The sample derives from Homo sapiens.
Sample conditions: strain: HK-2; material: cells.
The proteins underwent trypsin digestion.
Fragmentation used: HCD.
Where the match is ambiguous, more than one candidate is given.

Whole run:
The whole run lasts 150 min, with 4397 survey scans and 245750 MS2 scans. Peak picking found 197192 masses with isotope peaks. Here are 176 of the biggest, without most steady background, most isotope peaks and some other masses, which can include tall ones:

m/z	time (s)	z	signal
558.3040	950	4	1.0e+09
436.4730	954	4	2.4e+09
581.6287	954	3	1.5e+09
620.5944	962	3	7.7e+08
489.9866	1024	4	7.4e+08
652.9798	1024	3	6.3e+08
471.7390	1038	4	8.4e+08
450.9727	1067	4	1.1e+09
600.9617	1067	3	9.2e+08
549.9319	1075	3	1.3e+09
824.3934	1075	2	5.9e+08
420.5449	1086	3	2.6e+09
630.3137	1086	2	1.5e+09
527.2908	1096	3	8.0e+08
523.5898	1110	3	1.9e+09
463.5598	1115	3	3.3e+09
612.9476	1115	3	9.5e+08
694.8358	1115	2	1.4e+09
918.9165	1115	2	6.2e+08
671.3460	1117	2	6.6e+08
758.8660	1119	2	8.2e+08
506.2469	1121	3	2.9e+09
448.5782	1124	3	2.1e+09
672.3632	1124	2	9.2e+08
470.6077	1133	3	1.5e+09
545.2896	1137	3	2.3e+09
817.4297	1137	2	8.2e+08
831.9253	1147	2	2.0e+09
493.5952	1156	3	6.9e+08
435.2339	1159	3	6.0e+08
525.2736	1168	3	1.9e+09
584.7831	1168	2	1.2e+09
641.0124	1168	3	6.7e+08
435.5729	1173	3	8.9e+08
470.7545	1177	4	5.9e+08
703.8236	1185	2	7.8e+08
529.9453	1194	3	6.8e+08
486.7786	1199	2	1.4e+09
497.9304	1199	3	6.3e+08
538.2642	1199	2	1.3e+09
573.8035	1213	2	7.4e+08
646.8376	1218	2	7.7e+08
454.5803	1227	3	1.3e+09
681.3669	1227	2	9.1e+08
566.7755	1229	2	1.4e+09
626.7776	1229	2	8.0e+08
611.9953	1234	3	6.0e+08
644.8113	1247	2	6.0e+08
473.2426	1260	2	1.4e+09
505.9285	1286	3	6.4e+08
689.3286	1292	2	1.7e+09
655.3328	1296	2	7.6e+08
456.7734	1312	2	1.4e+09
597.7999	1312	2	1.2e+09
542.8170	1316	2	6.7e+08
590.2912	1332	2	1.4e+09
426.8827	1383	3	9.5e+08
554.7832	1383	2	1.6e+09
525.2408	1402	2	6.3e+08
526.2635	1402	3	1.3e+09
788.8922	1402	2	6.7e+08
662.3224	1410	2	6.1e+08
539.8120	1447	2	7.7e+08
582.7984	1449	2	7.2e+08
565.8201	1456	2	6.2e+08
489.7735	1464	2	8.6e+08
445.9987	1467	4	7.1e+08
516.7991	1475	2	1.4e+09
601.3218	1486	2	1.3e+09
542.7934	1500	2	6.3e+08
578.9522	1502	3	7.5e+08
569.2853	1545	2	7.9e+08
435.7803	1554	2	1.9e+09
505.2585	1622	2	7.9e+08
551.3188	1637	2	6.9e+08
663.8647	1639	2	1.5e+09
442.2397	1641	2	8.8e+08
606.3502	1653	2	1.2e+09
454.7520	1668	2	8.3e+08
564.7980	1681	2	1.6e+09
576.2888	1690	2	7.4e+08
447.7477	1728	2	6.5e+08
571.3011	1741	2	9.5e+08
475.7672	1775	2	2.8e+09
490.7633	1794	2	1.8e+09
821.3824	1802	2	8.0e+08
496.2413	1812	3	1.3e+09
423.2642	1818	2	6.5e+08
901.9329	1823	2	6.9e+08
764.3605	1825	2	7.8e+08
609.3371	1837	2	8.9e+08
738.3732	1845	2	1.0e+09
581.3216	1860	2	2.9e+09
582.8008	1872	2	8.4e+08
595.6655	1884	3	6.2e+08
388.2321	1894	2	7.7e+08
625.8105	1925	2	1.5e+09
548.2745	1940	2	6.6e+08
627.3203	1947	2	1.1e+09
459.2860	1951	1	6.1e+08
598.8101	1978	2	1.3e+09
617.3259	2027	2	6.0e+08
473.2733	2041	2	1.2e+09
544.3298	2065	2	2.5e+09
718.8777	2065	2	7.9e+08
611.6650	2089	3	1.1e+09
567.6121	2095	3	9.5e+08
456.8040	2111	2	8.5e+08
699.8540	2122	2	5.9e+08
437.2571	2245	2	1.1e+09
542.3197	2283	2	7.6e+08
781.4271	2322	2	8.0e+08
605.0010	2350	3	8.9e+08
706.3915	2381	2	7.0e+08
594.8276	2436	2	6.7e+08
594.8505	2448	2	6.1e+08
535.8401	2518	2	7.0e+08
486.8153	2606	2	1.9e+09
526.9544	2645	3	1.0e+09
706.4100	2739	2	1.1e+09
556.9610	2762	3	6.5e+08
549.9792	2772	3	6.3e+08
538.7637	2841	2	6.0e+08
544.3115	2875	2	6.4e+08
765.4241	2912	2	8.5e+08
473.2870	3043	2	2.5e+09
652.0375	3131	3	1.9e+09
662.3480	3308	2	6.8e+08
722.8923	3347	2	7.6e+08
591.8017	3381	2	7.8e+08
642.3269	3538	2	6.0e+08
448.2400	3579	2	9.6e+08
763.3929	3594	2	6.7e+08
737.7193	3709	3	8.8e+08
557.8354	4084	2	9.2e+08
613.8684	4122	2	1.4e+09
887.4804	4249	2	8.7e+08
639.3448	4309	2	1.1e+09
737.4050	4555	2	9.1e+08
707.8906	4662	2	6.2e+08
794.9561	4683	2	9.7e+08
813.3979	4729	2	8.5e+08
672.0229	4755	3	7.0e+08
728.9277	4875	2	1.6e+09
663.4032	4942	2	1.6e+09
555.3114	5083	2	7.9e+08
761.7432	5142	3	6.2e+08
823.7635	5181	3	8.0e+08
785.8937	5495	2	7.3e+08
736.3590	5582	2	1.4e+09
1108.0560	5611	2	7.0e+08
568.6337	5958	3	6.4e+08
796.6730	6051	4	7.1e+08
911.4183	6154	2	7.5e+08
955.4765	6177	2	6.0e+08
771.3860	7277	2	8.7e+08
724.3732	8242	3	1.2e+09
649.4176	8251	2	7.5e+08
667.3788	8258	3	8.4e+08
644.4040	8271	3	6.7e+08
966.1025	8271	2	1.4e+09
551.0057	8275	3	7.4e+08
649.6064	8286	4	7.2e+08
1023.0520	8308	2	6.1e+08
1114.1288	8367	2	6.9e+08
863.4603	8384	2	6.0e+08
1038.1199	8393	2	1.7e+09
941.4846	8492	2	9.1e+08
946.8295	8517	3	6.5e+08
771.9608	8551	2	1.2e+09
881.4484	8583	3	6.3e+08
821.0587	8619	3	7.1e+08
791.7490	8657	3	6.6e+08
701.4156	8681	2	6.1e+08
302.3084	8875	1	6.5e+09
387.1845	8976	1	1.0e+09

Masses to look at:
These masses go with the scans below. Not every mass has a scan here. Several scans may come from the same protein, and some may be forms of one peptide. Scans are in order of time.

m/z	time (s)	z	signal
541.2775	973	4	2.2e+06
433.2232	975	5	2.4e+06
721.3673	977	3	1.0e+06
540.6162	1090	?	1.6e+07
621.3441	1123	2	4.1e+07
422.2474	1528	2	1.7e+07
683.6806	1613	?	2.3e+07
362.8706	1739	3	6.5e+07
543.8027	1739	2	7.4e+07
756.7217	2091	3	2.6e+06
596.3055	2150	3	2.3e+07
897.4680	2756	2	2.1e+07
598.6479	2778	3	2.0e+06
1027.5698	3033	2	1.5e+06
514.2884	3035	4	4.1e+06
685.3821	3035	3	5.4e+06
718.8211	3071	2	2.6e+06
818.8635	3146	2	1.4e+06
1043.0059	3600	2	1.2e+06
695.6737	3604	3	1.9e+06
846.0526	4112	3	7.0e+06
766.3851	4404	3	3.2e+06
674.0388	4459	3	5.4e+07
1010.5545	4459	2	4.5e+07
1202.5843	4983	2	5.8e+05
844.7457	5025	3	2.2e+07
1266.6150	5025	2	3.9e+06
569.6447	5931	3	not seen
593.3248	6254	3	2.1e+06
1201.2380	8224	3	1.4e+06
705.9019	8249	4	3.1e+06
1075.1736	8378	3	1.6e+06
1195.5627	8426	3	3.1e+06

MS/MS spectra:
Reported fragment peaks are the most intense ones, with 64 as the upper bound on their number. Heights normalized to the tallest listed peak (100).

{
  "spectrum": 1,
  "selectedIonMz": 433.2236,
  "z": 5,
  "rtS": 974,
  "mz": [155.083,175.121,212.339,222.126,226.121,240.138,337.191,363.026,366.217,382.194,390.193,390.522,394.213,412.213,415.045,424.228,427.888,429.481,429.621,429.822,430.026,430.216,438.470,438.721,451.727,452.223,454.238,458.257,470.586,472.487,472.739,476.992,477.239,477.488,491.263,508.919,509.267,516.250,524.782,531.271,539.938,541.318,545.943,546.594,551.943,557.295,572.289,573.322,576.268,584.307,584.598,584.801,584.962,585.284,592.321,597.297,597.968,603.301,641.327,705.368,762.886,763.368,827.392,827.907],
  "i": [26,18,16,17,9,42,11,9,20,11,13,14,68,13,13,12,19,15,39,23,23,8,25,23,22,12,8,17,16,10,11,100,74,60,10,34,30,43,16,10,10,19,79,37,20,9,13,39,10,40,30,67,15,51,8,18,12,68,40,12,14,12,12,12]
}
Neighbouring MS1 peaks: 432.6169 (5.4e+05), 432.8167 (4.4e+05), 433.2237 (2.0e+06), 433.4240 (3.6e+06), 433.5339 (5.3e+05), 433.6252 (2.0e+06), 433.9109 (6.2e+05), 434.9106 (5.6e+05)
What it could be: {"EKPGPEDKLHEQC(cam)RPWR": "99%"}
Peaks accounted for: {"175.121": "y1", "240.138": "b2-H2O", "337.191": "b3-H2O", "390.193": "y8+++", "394.213": "b4-H2O", "412.213": "b4", "427.888": "y9+++", "429.621": "parent-H2O^5", "429.822": "parent-NH3^5", "430.026": "parent-NH3^5 isotope", "451.727": "y6++", "458.257": "y3", "470.586": "y10+++", "491.263": "b5-H2O", "508.919": "y11+++", "509.267": "b5", "516.250": "y7++", "551.943": "y12+++", "557.295": "b10-H2O++", "576.268": "y8-NH3++", "603.301": "y14+++", "641.327": "y9++", "705.368": "y10++", "762.886": "y11++", "827.392": "y12++"}

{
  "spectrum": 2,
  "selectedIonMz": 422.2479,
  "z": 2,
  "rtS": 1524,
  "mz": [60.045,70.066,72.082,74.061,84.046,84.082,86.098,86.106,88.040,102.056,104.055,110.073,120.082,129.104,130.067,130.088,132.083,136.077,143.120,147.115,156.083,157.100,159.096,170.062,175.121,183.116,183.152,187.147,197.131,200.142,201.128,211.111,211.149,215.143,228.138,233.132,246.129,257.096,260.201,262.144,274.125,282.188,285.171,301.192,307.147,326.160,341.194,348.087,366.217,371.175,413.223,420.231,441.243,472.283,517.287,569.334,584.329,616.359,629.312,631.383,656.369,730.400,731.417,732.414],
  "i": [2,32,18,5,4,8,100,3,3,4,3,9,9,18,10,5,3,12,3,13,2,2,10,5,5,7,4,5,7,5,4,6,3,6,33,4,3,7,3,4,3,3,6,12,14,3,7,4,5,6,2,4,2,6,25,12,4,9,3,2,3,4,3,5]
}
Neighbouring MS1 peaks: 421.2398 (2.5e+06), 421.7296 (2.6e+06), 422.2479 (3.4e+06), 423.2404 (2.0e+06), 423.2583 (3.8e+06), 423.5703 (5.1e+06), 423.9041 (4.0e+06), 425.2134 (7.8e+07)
What it could be: {"LNVPLC(cam)K": "99%"}
Peaks accounted for: {"70.066": "Imm-P", "72.082": "Imm-V", "84.082": "Imm-K-NH3", "86.098": "Imm-L/I", "129.104": "y1-H2O", "130.088": "y1-NH3", "147.115": "y1", "183.152": "int(PL-CO)", "197.131": "int(VP)", "200.142": "a2", "211.111": "b2-NH3", "211.149": "int(PL)", "228.138": "b2", "246.129": "int(LC(cam)-CO)", "274.125": "int(LC(cam))", "307.147": "y2", "420.231": "y3", "517.287": "y4", "616.359": "y5", "730.400": "y6"}

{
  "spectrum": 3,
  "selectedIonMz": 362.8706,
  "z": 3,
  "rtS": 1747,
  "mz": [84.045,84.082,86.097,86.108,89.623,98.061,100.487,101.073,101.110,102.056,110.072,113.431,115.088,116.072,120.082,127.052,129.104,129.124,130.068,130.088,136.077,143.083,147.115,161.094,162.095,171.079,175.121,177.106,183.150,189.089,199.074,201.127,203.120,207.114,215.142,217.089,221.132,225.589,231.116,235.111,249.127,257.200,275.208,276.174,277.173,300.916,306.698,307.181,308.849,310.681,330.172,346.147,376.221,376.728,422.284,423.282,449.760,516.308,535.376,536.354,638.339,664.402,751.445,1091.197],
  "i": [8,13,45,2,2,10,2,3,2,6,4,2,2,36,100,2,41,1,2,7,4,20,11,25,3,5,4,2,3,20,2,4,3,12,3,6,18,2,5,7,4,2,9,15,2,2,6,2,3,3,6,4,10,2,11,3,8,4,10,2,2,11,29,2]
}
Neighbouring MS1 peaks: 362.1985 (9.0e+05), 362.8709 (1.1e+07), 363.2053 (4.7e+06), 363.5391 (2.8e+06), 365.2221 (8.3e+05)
What it could be: {"STFSEIFKK": "99%"}
Peaks accounted for: {"84.045": "Imm-E-H2O", "84.082": "Imm-K-NH3", "86.097": "Imm-L/I", "101.110": "Imm-K", "102.056": "Imm-E", "120.082": "Imm-F", "129.104": "y1-H2O", "130.088": "y1-NH3", "147.115": "y1", "161.094": "a2", "171.079": "b2-H2O", "189.089": "b2", "207.114": "int(FS-CO)", "221.132": "int(TF-CO)", "231.116": "int(TF-H2O)", "235.111": "int(FS)", "249.127": "int(TF)", "257.200": "y2-H2O", "275.208": "y2", "276.174": "int(FK)", "330.172": "int(SEI)", "376.221": "y6++", "422.284": "y3", "449.760": "y7++", "535.376": "y4", "664.402": "y5", "751.445": "y6"}

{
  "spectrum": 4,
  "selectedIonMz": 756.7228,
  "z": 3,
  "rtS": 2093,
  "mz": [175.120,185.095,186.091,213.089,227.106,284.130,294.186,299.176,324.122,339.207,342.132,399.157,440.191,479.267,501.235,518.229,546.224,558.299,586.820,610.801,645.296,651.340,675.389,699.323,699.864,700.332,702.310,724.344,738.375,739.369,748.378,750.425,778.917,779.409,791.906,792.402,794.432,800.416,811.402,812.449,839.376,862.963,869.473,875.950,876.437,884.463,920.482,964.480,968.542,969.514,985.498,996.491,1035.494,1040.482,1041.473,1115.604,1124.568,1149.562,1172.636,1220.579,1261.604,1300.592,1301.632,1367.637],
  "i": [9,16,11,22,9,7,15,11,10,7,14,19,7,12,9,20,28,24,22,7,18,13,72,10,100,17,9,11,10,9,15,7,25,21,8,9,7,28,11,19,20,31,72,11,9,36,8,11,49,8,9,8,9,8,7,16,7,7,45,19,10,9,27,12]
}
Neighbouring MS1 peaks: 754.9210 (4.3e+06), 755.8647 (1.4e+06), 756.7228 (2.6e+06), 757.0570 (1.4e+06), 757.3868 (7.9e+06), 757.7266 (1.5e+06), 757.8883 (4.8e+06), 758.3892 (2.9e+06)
What it could be: {"LGQSDPAPLQHQMDIYQK(carb)R": "30%"}
Peaks accounted for: {"175.120": "y1", "299.176": "b3", "501.235": "b5", "748.378": "b8-H2O", "750.425": "y5", "791.906": "y12-NH3++", "792.402": "y12-NH3++ isotope", "800.416": "y12++", "875.950": "y14-NH3++", "884.463": "y14++", "985.498": "y16++", "996.491": "y7", "1124.568": "y8", "1261.604": "y9"}

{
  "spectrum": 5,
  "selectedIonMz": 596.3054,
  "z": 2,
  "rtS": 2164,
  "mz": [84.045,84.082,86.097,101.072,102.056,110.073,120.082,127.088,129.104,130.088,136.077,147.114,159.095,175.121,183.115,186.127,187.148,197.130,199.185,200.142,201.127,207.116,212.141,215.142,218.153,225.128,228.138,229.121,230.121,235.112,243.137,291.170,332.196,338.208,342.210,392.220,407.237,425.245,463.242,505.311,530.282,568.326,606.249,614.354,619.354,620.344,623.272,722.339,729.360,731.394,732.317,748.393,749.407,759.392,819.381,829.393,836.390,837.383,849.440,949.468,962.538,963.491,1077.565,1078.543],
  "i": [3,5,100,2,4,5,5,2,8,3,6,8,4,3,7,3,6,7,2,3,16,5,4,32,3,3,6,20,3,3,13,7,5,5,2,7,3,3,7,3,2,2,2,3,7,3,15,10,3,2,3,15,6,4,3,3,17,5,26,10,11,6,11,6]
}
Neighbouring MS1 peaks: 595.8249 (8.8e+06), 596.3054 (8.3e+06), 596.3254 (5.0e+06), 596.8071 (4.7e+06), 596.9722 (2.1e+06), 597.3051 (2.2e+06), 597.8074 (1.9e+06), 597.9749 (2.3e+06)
What it could be: {"ELLNVC(cam)MNAK": "99%"}
Peaks accounted for: {"84.045": "Imm-E-H2O", "84.082": "Imm-K-NH3", "86.097": "Imm-L/I", "102.056": "a1", "129.104": "y1-H2O", "130.088": "y1-NH3", "147.114": "y1", "200.142": "y2-H2O", "201.127": "y2-NH3", "215.142": "a2", "218.153": "y2", "225.128": "b2-H2O", "228.138": "int(LN)", "243.137": "b2", "332.196": "y3", "338.208": "b3-H2O", "463.242": "y4", "606.249": "y5-NH3", "623.272": "y5", "722.339": "y6", "729.360": "b6", "836.390": "y7", "949.468": "y8"}

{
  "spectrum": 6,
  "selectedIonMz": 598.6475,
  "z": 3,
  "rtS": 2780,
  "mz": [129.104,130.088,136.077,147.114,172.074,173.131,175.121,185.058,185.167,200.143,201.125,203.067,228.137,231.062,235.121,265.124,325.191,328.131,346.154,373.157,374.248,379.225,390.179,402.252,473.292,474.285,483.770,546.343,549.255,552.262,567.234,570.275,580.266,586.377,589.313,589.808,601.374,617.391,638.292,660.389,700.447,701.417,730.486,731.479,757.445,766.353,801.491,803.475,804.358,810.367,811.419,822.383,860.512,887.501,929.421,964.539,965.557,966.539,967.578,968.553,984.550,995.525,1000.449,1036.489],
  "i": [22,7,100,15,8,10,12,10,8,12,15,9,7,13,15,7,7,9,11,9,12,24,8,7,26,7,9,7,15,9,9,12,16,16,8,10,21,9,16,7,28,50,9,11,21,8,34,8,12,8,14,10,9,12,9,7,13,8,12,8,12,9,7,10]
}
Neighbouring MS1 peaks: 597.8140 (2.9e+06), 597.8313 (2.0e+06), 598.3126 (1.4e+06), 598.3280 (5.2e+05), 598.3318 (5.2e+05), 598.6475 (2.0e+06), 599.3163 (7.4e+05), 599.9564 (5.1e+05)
What it could be: {"ATPPQEDAPSVDIANIR": "90%"}
Peaks accounted for: {"175.121": "y1", "402.252": "y3", "473.292": "y4", "483.770": "y9-H2O++", "586.377": "y5", "810.367": "b8", "811.419": "y15++", "887.501": "y8", "966.539": "y9-H2O", "984.550": "y9"}

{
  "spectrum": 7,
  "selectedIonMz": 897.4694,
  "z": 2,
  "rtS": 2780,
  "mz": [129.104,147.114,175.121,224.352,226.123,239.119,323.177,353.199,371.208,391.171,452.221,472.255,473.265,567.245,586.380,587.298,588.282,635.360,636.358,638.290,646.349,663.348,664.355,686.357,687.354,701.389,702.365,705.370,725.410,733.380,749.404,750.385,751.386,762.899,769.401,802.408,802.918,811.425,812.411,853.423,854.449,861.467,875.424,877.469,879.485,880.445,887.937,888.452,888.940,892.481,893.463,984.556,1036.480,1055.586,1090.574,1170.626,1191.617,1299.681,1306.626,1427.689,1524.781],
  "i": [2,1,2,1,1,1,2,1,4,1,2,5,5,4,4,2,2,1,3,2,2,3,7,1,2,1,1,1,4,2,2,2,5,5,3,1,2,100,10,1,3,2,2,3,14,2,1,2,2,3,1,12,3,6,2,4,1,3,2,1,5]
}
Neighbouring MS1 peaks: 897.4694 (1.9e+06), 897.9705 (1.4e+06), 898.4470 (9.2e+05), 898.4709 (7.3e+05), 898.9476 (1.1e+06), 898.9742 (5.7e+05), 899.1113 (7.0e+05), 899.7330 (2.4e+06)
The same neutral mass as scan 6, at another charge and at about the same time. The peaks in common include scan 6's y1, y5, y9 and y15++.
What it could be: {"ATPPQEDAPSVDIANIR": "99%"}
Peaks accounted for: {"175.121": "y1", "226.123": "int(PQ)", "323.177": "int(PPQ)", "452.221": "int(PPQE)", "567.245": "int(PPQED)", "586.380": "y5", "701.389": "y6", "705.370": "y13-H2O++", "762.899": "y14++", "802.408": "y15-H2O++", "802.918": "y15-NH3++", "811.425": "y15++", "853.423": "y16-NH3++", "888.452": "parent-H2O++", "888.940": "parent-NH3++", "984.556": "y9", "1055.586": "y10", "1170.626": "y11", "1299.681": "y12", "1427.689": "y13", "1524.781": "y14"}

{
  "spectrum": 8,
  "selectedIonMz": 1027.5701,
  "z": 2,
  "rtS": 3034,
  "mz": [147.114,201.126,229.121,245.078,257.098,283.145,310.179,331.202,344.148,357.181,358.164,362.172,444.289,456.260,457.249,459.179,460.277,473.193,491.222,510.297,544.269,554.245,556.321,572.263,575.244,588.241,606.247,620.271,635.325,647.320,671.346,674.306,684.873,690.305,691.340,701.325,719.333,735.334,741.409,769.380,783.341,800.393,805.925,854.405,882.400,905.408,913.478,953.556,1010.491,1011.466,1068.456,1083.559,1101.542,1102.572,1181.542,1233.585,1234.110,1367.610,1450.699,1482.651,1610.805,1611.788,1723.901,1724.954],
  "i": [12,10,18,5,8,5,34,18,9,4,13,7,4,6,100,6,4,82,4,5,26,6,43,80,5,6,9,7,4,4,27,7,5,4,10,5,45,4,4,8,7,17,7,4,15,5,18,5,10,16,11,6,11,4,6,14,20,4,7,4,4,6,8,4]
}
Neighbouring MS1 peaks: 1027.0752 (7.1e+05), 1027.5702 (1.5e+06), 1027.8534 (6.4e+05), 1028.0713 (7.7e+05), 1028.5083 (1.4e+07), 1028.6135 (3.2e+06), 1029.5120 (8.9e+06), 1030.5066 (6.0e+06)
What it could be: {"HALDAHQQSIPAVLEIPSK": "90%"}
Peaks accounted for: {"147.114": "y1", "331.202": "y3", "444.289": "y4", "635.325": "b12++", "684.873": "b13++", "741.409": "b14++", "805.925": "b15++", "953.556": "y9", "1083.559": "b10-H2O", "1101.542": "b10", "1610.805": "b15", "1723.901": "b16"}

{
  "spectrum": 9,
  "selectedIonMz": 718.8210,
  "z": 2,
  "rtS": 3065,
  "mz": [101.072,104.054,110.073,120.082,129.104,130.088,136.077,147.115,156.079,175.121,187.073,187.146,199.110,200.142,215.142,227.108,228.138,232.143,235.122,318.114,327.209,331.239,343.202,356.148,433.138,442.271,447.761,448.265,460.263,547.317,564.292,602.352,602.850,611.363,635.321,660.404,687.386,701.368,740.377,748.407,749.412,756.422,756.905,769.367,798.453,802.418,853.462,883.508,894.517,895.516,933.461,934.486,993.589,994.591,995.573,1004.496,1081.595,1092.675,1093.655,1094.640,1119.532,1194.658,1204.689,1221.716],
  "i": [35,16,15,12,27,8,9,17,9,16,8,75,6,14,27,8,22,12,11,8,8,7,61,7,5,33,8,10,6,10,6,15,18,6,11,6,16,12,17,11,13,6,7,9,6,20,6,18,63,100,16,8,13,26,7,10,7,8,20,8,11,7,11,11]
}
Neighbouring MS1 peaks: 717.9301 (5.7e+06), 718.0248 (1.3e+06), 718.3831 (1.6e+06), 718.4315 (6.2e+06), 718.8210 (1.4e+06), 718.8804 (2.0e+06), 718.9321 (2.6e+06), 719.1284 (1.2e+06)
What it could be: {"DAMDAMDGAVLDGR": "90%"}
Peaks accounted for: {"104.054": "Imm-M", "175.121": "y1", "187.073": "b2", "232.143": "y2", "318.114": "b3", "433.138": "b4", "460.263": "y4", "687.386": "y7", "802.418": "y8", "933.461": "y9", "1004.496": "y10", "1119.532": "y11"}

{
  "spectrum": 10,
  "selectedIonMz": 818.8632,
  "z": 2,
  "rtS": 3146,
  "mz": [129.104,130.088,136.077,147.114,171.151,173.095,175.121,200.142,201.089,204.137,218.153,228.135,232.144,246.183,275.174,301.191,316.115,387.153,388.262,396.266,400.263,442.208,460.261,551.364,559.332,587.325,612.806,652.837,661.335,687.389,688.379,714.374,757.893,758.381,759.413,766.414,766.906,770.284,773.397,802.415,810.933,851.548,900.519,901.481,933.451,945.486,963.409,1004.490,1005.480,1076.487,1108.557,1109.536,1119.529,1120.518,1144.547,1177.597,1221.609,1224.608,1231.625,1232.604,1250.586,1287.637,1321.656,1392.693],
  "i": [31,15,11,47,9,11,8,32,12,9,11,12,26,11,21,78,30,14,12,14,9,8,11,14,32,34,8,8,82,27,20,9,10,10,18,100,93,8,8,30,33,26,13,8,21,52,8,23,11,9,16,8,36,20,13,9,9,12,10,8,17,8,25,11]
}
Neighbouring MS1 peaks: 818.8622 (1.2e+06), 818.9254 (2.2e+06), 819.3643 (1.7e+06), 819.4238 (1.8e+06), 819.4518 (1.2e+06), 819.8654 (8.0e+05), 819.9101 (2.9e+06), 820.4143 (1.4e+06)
Against scan 9, this peptide measures about 200.08 Da heavier. Shared peaks include that scan's y1, y2, y4, y7, y8, y9, y10 and y11. Shifted by that mass: scan 9's b2 to 387.153 (b4 here).
What it could be: {"AEDAMDAMDGAVLDGR": "99%"}
Peaks accounted for: {"173.095": "a2", "175.121": "y1", "201.089": "b2", "232.144": "y2", "316.115": "b3", "387.153": "b4", "460.261": "y4", "559.332": "y5", "687.389": "y7", "802.415": "y8", "933.451": "y9", "1004.490": "y10", "1119.529": "y11", "1250.586": "y12"}

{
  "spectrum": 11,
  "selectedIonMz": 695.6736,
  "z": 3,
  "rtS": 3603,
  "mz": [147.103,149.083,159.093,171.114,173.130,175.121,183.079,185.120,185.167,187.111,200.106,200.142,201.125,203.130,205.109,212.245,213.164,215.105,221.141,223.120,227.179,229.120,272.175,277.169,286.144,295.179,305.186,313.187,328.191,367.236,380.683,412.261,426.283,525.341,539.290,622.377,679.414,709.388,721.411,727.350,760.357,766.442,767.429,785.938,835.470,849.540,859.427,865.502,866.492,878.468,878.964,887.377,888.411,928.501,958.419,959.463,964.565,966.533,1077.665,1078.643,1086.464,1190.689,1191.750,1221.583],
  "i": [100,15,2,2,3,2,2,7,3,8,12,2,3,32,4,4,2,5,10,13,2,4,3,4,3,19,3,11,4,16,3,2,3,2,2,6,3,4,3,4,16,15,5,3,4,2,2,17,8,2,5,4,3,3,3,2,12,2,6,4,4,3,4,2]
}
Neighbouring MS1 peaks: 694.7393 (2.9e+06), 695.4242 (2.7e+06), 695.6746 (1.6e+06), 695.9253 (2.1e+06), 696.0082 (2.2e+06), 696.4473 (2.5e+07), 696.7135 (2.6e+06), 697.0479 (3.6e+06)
What it could be: {"DVATGSLGQGLGAAC(cam)GMAYTGK": "90%"}
Peaks accounted for: {"187.111": "a2", "215.105": "b2", "286.144": "b3", "305.186": "y3", "539.290": "y5", "727.350": "y7", "887.377": "y8", "958.419": "y9", "1086.464": "y11"}

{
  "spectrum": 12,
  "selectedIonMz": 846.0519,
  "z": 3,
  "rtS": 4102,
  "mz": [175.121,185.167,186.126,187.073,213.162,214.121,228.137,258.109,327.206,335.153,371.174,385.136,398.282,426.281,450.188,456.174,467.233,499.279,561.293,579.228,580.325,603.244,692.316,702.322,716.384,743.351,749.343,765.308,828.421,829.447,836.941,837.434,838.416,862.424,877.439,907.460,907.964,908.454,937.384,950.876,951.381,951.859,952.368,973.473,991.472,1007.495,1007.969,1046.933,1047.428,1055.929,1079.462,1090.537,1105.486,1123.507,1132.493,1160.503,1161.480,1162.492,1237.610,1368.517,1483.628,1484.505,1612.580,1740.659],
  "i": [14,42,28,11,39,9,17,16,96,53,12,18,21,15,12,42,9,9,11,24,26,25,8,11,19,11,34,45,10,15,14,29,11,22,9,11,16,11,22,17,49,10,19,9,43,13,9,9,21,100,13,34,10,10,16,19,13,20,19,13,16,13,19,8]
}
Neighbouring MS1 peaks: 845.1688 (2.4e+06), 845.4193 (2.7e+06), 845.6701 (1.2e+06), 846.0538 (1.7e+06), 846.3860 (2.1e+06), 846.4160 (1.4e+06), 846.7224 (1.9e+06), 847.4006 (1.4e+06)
What it could be: {"VLNVPLC(cam)KEDC(cam)EQWWEDC(cam)R": "99%"}
Peaks accounted for: {"175.121": "y1", "185.167": "a2", "186.126": "int(NV-CO)", "213.162": "b2", "214.121": "int(NV)", "228.137": "int(LN)", "258.109": "int(EQ)", "327.206": "b3", "335.153": "y2", "398.282": "a4", "426.281": "b4", "450.188": "y3", "579.228": "y4", "743.351": "int(PLC(cam)KED)", "765.308": "y5", "950.876": "y13++", "951.381": "y6", "1046.933": "y15-H2O++", "1047.428": "y15-NH3++", "1055.929": "y15++", "1079.462": "y7", "1105.486": "y16++", "1162.492": "y17++", "1368.517": "y9", "1612.580": "y11", "1740.659": "y12"}

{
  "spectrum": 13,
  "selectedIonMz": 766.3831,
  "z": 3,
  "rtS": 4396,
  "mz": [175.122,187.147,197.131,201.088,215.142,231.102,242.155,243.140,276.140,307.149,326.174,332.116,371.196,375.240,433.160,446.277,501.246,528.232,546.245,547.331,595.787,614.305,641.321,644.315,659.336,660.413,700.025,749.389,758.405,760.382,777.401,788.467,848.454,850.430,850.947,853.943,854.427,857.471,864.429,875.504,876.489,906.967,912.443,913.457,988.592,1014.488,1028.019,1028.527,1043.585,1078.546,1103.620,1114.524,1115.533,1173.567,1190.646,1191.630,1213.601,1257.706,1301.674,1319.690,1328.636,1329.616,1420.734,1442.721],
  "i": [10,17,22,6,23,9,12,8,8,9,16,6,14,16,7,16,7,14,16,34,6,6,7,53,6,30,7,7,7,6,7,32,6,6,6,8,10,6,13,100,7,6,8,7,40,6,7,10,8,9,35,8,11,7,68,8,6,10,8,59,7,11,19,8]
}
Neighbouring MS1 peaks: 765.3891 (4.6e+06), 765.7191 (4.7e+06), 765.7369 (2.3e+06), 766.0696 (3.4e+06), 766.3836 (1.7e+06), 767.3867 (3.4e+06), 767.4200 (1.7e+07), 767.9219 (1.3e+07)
What it could be: {"EAFGWHAIIVDGHSVEELC(cam)K": "65%"}
Peaks accounted for: {"201.088": "b2", "307.149": "y2", "501.246": "y8++", "760.382": "parent-H2O+++", "777.401": "y6", "853.943": "y15++", "864.429": "y7", "912.443": "b8"}

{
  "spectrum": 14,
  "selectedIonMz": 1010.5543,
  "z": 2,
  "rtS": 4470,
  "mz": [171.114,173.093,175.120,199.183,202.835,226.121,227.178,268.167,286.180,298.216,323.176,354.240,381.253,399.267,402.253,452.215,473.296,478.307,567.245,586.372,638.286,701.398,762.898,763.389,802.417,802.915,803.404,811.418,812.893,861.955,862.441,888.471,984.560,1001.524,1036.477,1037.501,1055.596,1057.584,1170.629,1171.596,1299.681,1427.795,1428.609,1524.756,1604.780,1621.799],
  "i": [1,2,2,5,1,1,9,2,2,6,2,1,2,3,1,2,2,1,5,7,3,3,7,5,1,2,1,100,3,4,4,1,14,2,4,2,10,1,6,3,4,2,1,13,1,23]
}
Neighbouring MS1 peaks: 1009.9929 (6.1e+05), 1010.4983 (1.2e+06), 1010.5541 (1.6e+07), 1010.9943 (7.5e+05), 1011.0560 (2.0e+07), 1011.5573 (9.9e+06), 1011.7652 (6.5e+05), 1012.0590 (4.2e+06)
Compared with scan 7, the neutral mass is about 226.17 Da heavier. Shared peaks include scan 7's y6, y9, y10, y11, y12, y14, y14++ and y15++.
What it could be: {"ILATPPQEDAPSVDIANIR": "99%"}
Peaks accounted for: {"173.093": "int(AT)", "175.120": "y1", "199.183": "a2", "226.121": "int(PQ)", "227.178": "b2", "268.167": "int(LAT-H2O)", "286.180": "int(LAT)", "298.216": "b3", "323.176": "int(PPQ)", "381.253": "b4-H2O", "399.267": "b4", "402.253": "y3", "473.296": "y4", "478.307": "b5-H2O", "567.245": "int(PPQED)", "586.372": "y5", "638.286": "int(PPQEDA)", "701.398": "y6", "762.898": "y14++", "802.417": "y15-H2O++", "802.915": "y15-NH3++", "811.418": "y15++", "861.955": "y16++", "888.471": "y17-H2O++", "984.560": "y9", "1001.524": "parent-H2O++", "1055.596": "y10", "1170.629": "y11", "1299.681": "y12", "1524.756": "y14", "1604.780": "y15-NH3", "1621.799": "y15"}

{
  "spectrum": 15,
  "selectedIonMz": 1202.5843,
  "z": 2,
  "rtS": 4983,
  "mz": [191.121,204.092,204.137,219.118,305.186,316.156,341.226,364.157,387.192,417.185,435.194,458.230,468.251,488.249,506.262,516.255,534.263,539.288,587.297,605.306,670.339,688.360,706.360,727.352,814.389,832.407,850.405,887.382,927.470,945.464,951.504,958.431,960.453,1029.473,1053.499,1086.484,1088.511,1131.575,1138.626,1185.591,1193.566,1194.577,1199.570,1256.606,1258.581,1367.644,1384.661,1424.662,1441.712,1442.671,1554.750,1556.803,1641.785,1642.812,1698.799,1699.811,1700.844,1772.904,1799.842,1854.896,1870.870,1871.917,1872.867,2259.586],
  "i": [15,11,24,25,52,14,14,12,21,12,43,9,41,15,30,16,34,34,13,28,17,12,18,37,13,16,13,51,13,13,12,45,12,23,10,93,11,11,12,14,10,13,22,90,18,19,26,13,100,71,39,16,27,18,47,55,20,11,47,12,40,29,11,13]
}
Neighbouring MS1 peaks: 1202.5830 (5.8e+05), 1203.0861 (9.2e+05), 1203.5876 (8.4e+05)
Relative to scan 11, the neutral mass is about 319.16 Da heavier. Shared peaks include that scan's y3, y5, y7, y8, y9 and y11. Moved by the same mass: that scan's b2 to 534.263 (b5 here), b3 to 605.306 (b6 here).
What it could be: {"AFTDVATGSLGQGLGAAC(cam)GMAYTGK": "99%"}
Peaks accounted for: {"191.121": "a2", "204.137": "y2", "219.118": "b2", "305.186": "y3", "316.156": "int(TDV)", "364.157": "int(FTD)", "387.192": "int(TDVA)", "417.185": "b4-H2O", "435.194": "b4", "468.251": "y4", "516.255": "b5-H2O", "534.263": "b5", "539.288": "y5", "587.297": "b6-H2O", "605.306": "b6", "670.339": "y6", "706.360": "b7", "727.352": "y7", "832.407": "b9-H2O", "850.405": "b9", "887.382": "y8", "945.464": "b10-H2O", "958.431": "y9", "1029.473": "y10", "1086.484": "y11", "1193.566": "parent-H2O++", "1199.570": "y12", "1256.606": "y13", "1367.644": "y14-NH3", "1384.661": "y14", "1424.662": "y15-NH3", "1554.750": "y16", "1641.785": "y17", "1698.799": "y18", "1699.811": "y18 isotope", "1799.842": "y19"}

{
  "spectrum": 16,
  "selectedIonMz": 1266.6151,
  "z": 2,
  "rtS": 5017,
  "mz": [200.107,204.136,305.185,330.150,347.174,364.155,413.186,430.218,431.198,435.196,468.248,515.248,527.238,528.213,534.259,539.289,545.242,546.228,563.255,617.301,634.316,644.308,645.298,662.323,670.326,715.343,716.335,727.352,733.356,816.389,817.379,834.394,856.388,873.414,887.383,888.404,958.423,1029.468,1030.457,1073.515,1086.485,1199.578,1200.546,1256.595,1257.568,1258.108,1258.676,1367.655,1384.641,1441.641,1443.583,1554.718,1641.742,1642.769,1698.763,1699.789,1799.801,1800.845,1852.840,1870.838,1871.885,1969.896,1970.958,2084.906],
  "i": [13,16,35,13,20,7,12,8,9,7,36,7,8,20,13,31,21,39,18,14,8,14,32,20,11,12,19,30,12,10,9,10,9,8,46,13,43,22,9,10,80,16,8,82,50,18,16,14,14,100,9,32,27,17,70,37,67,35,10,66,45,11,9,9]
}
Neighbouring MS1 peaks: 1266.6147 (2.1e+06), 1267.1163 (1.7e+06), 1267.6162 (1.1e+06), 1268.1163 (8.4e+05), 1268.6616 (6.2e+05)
Compared with scan 15, the neutral mass is about 128.06 Da heavier. Shared peaks include that scan's y8, y9, y10, y11, y12, y13, y14 and y16. Moved by the same mass: scan 15's b2 to 347.174 (b3 here), b4 to 563.255 (b5 here), b5 to 662.323 (b6 here), b6 to 733.356 (b7 here).
What it could be: {"QAFTDVATGSLGQGLGAAC(cam)GMAYTGK": "99%"}
Peaks accounted for: {"200.107": "b2", "204.136": "y2", "305.185": "y3", "330.150": "b3-NH3", "347.174": "b3", "364.155": "int(FTD)", "430.218": "b4-H2O", "431.198": "b4-NH3", "468.248": "y4", "539.289": "y5", "545.242": "b5-H2O", "546.228": "b5-NH3", "563.255": "b5", "644.308": "b6-H2O", "645.298": "b6-NH3", "662.323": "b6", "670.326": "y6", "715.343": "b7-H2O", "716.335": "b7-NH3", "727.352": "y7", "733.356": "b7", "816.389": "b8-H2O", "817.379": "b8-NH3", "834.394": "b8", "873.414": "b9-H2O", "887.383": "y8", "958.423": "y9", "1029.468": "y10", "1073.515": "b11-H2O", "1086.485": "y11", "1199.578": "y12", "1256.595": "y13", "1258.108": "parent-NH3++", "1384.641": "y14", "1441.641": "y15", "1554.718": "y16", "1852.840": "y20-H2O"}

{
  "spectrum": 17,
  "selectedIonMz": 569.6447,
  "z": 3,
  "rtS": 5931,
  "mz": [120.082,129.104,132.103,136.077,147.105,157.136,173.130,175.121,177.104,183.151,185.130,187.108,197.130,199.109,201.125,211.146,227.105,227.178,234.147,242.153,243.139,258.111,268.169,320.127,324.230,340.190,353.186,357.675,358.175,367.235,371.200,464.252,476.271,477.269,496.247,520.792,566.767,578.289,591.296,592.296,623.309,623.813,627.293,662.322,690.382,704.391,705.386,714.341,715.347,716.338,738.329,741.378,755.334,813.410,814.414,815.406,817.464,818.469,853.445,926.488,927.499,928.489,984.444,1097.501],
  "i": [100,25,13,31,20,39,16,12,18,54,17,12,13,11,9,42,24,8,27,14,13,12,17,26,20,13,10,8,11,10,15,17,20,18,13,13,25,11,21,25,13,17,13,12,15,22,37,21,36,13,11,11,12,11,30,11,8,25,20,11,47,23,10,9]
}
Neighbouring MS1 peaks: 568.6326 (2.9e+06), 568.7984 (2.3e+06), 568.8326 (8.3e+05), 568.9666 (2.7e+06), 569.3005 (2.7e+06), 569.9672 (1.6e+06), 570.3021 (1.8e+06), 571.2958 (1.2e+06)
What it could be: {"EQIIQEIYSQIQSK": "70%"}
Peaks accounted for: {"129.104": "y1-H2O", "136.077": "Imm-Y", "234.147": "y2", "258.111": "b2", "353.186": "b3-H2O", "371.200": "b3", "690.382": "y6", "741.378": "b6", "853.445": "y7"}

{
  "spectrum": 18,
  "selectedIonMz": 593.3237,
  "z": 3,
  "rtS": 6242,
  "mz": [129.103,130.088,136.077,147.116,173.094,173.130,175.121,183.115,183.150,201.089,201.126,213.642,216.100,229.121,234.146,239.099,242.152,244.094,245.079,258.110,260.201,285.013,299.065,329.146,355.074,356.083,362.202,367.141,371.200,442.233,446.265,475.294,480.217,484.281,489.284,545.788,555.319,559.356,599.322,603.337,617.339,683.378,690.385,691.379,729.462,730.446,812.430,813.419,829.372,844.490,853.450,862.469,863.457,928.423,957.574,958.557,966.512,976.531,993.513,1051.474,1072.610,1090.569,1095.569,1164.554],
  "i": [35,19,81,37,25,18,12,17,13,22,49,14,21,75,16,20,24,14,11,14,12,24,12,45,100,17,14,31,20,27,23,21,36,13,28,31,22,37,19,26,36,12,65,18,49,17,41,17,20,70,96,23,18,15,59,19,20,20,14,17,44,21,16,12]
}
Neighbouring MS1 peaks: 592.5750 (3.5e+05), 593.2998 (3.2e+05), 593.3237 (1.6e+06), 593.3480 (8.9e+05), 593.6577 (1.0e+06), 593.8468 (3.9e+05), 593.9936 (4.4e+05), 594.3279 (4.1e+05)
What it could be: {"AEQIIQEIYSQIQSK": "99%"}
Peaks accounted for: {"129.103": "y1-H2O", "130.088": "y1-NH3", "136.077": "Imm-Y", "147.116": "y1", "173.094": "a2", "201.089": "b2", "234.146": "y2", "329.146": "b3", "362.202": "y3", "442.233": "b4", "475.294": "y4", "484.281": "int(EQII)", "555.319": "b5", "603.337": "y5", "683.378": "b6", "690.385": "y6", "812.430": "b7", "853.450": "y7", "966.512": "y8", "1095.569": "y9"}

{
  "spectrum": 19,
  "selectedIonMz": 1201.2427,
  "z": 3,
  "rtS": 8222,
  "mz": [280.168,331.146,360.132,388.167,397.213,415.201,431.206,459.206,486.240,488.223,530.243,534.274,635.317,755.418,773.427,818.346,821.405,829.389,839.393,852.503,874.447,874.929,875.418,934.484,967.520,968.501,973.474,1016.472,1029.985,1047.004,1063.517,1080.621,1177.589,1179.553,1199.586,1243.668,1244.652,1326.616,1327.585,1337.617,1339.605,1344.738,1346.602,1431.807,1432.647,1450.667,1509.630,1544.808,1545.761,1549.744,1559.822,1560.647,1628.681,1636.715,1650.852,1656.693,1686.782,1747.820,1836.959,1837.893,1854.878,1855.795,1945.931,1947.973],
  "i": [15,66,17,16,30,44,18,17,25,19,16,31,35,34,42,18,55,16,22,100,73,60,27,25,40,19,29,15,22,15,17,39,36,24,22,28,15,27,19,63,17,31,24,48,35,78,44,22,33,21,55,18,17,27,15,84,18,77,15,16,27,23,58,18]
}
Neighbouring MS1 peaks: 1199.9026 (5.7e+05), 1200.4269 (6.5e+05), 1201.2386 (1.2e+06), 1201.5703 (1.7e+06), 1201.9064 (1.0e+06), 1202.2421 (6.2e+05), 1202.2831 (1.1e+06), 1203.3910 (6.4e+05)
What it could be: {"C(cam)AVGAAC(cam)QPFHFYFPTPTVLC(cam)NEIWTHSYK": "99%"}
Peaks accounted for: {"331.146": "b3", "388.167": "b4", "397.213": "y3", "431.206": "a5", "459.206": "b5", "530.243": "b6", "534.274": "y4", "635.317": "y5", "821.405": "y6", "839.393": "int(PFHFYF)", "934.484": "y7", "973.474": "y16++", "1047.004": "y17++", "1063.517": "y8", "1337.617": "y10", "1346.602": "b12", "1432.647": "y11-H2O", "1450.667": "y11", "1509.630": "b13", "1549.744": "y12", "1656.693": "b14", "1747.820": "y14", "1945.931": "y16"}

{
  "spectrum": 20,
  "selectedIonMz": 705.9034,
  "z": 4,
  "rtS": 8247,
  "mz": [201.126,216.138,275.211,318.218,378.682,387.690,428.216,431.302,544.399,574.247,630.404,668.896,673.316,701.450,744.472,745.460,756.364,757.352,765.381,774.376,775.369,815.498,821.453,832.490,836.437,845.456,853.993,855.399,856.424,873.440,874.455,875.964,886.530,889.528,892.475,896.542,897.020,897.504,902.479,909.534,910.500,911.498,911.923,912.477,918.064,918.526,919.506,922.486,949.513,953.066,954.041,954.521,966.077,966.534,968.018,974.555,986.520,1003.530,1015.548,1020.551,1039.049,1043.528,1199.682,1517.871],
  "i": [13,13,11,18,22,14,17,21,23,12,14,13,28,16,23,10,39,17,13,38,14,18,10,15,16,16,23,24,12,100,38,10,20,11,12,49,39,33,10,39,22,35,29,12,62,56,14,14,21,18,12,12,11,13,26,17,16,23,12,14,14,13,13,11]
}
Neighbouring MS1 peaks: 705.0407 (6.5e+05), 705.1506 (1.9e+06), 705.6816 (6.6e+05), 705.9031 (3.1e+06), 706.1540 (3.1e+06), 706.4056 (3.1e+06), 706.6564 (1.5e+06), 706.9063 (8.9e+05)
What it could be: {"SKDDQVTVIGAGVTLHEALAAAELLK(carb)K": "80%", "SKDDQVTVIGAGVTLHEALAAAELLKK(carb)": "5%"}
Peaks accounted for (top candidate): {"201.126": "int(VT)", "216.138": "b2", "318.218": "y2", "378.682": "b7-H2O++", "387.690": "b7++", "428.216": "b8-H2O++", "431.302": "y3", "574.247": "b5", "673.316": "b6", "744.472": "y6", "756.364": "b7-H2O", "774.376": "b7", "815.498": "y7", "853.993": "y16++", "873.440": "b8", "875.964": "b17++", "886.530": "y8", "889.528": "y17++", "902.479": "b18-H2O++", "968.018": "b19++", "974.555": "y19++", "986.520": "b9", "1003.530": "b20++", "1015.548": "a10", "1039.049": "b21++", "1043.528": "b10", "1199.682": "y11"}

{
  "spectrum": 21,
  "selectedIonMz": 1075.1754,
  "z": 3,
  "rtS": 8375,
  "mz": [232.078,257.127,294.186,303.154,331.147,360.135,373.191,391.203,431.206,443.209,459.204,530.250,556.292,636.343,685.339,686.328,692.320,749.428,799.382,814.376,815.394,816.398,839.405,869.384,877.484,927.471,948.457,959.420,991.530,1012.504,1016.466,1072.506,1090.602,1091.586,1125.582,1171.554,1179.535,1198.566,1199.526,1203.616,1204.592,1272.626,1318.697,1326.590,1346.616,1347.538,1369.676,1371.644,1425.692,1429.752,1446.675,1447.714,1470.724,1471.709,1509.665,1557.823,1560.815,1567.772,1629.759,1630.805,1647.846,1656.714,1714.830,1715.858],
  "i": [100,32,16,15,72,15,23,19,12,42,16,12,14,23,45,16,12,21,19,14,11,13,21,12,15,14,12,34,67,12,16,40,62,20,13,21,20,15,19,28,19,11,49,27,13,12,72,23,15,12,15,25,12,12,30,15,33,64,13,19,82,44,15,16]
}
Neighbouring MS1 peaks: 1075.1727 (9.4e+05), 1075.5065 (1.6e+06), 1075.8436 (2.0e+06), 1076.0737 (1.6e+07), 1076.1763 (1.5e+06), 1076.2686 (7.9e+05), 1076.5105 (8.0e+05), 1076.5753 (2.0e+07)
Against scan 19, this peptide measures about 378.20 Da lighter. The peaks in common include scan 19's b3, b5, b6, b12 and b14. Shifted by that mass: that scan's y6 to 443.209 (y3 here), y7 to 556.292 (y4 here), y10 to 959.420 (y7 here), y12 to 1171.554 (y9 here).
What it could be: {"C(cam)AVGAAC(cam)QPFHFYFPTPTVLC(cam)NEIWTH": "99%"}
Peaks accounted for: {"232.078": "b2", "257.127": "y2", "303.154": "a3", "331.147": "b3", "360.135": "int(AC(cam)Q)", "373.191": "int(QPF)", "443.209": "y3", "459.204": "b5", "530.250": "b6", "556.292": "y4", "685.339": "y5", "799.382": "y6", "959.420": "y7", "1072.506": "y8", "1171.554": "y9", "1199.526": "b11", "1272.626": "y10", "1346.616": "b12", "1369.676": "y11", "1470.724": "y12", "1509.665": "b13", "1567.772": "y13", "1656.714": "b14", "1714.830": "y14"}

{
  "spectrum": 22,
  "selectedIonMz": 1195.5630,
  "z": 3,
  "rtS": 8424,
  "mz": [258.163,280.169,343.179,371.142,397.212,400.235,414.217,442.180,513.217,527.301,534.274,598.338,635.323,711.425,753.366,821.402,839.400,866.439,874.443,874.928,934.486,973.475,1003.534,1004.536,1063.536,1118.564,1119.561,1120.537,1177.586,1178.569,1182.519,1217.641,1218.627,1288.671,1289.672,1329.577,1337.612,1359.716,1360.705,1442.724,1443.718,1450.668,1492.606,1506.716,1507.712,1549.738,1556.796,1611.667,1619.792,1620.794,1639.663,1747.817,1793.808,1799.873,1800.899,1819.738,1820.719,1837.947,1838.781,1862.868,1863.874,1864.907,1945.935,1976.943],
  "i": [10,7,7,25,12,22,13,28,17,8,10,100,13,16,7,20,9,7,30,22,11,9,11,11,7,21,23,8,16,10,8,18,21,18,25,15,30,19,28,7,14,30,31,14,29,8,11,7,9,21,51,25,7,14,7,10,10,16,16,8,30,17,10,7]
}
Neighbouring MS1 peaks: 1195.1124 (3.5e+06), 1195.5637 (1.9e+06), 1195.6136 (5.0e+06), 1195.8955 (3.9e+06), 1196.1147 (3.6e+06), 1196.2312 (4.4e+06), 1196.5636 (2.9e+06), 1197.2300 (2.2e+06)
Compared with scan 19, this peptide measures about 17.04 Da lighter. The peaks in common include scan 19's y7, y8, y10, y11, y12, y14, y16 and y16++. Moved by the same mass: scan 19's b6 to 513.217, b12 to 1329.577, b13 to 1492.606, b14 to 1639.663.
What it could be: {"C(pyrocam)AVGAAC(cam)QPFHFYFPTPTVLC(cam)NEIWTHSYK": "70%"}
Peaks accounted for: {"371.142": "b4", "397.212": "y3", "442.180": "b5", "513.217": "b6", "534.274": "y4", "635.323": "y5", "821.402": "y6", "839.400": "int(PFHFYF)", "874.443": "y14++", "934.486": "y7", "973.475": "y16++", "1063.536": "y8", "1119.561": "y18-H2O++", "1177.586": "y9", "1329.577": "b12", "1337.612": "y10", "1450.668": "y11", "1492.606": "b13", "1549.738": "y12", "1639.663": "b14", "1747.817": "y14", "1819.738": "b16-H2O", "1945.935": "y16"}

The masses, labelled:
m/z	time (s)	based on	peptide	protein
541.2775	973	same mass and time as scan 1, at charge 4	EKPGPEDKLHEQC(cam)RPWR	FOLR1
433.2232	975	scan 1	EKPGPEDKLHEQC(cam)RPWR	FOLR1
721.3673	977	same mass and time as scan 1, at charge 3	EKPGPEDKLHEQC(cam)RPWR	FOLR1
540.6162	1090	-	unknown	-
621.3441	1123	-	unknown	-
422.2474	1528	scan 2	LNVPLC(cam)K	FOLR1 (or a close relative)
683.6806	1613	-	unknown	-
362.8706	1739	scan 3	STFSEIFKK	TKT
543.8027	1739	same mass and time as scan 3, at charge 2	STFSEIFKK	TKT
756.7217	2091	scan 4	LGQSDPAPLQHQMDIYQK(carb)R (only a guess)	TKT, if the peptide is right
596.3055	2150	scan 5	ELLNVC(cam)MNAK	FOLR1
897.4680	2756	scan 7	ATPPQEDAPSVDIANIR	TKT
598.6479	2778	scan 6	ATPPQEDAPSVDIANIR	TKT
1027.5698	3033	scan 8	HALDAHQQSIPAVLEIPSK	ATP6V1F
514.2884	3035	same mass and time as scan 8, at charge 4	HALDAHQQSIPAVLEIPSK	ATP6V1F
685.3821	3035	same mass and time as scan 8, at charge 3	HALDAHQQSIPAVLEIPSK	ATP6V1F
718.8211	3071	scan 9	DAMDAMDGAVLDGR	SRSF2
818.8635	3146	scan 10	AEDAMDAMDGAVLDGR	SRSF2
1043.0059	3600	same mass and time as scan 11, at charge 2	DVATGSLGQGLGAAC(cam)GMAYTGK	TKT
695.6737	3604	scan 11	DVATGSLGQGLGAAC(cam)GMAYTGK	TKT
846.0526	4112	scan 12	VLNVPLC(cam)KEDC(cam)EQWWEDC(cam)R	FOLR1
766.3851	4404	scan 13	EAFGWHAIIVDGHSVEELC(cam)K (uncertain)	TKT, if the peptide is right
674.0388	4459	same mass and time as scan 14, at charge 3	ILATPPQEDAPSVDIANIR	TKT
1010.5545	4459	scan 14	ILATPPQEDAPSVDIANIR	TKT
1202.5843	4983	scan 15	AFTDVATGSLGQGLGAAC(cam)GMAYTGK	TKT
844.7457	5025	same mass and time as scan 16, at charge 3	QAFTDVATGSLGQGLGAAC(cam)GMAYTGK	TKT
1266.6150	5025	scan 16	QAFTDVATGSLGQGLGAAC(cam)GMAYTGK	TKT
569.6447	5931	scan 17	EQIIQEIYSQIQSK (uncertain)	TKT, if the peptide is right
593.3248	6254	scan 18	AEQIIQEIYSQIQSK	TKT
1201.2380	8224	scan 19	C(cam)AVGAAC(cam)QPFHFYFPTPTVLC(cam)NEIWTHSYK	FOLR1
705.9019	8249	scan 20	SKDDQVTVIGAGVTLHEALAAAELLK(carb)K (site uncertain)	TKT
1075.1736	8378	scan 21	C(cam)AVGAAC(cam)QPFHFYFPTPTVLC(cam)NEIWTH	FOLR1
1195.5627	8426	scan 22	C(pyrocam)AVGAAC(cam)QPFHFYFPTPTVLC(cam)NEIWTHSYK (uncertain)	FOLR1, if the peptide is right

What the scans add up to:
- Scans 1, 2, 5, 12, 19 and 21: 6 peptides of Folate receptor alpha (FOLR1, P15328). These scans cover residues 32-41, 45-61, 129-147 and 169-198 of its 257 residues. 1 of the peptides could also come from a close relative. Scan 22 may belong here too.
- Scans 3, 6, 7, 11, 14, 15, 16, 18 and 20: 8 peptides of Transketolase (TKT, P29401). These scans cover residues 115-140, 267-281, 284-302, 345-353 and 498-524 of its 623 residues. Scans 4, 13 and 17 may belong here too.
- Scans 9 and 10: 2 peptides of Serine/arginine-rich splicing factor 2 (SRSF2, Q01130). These scans cover residues 68-83 of its 221 residues.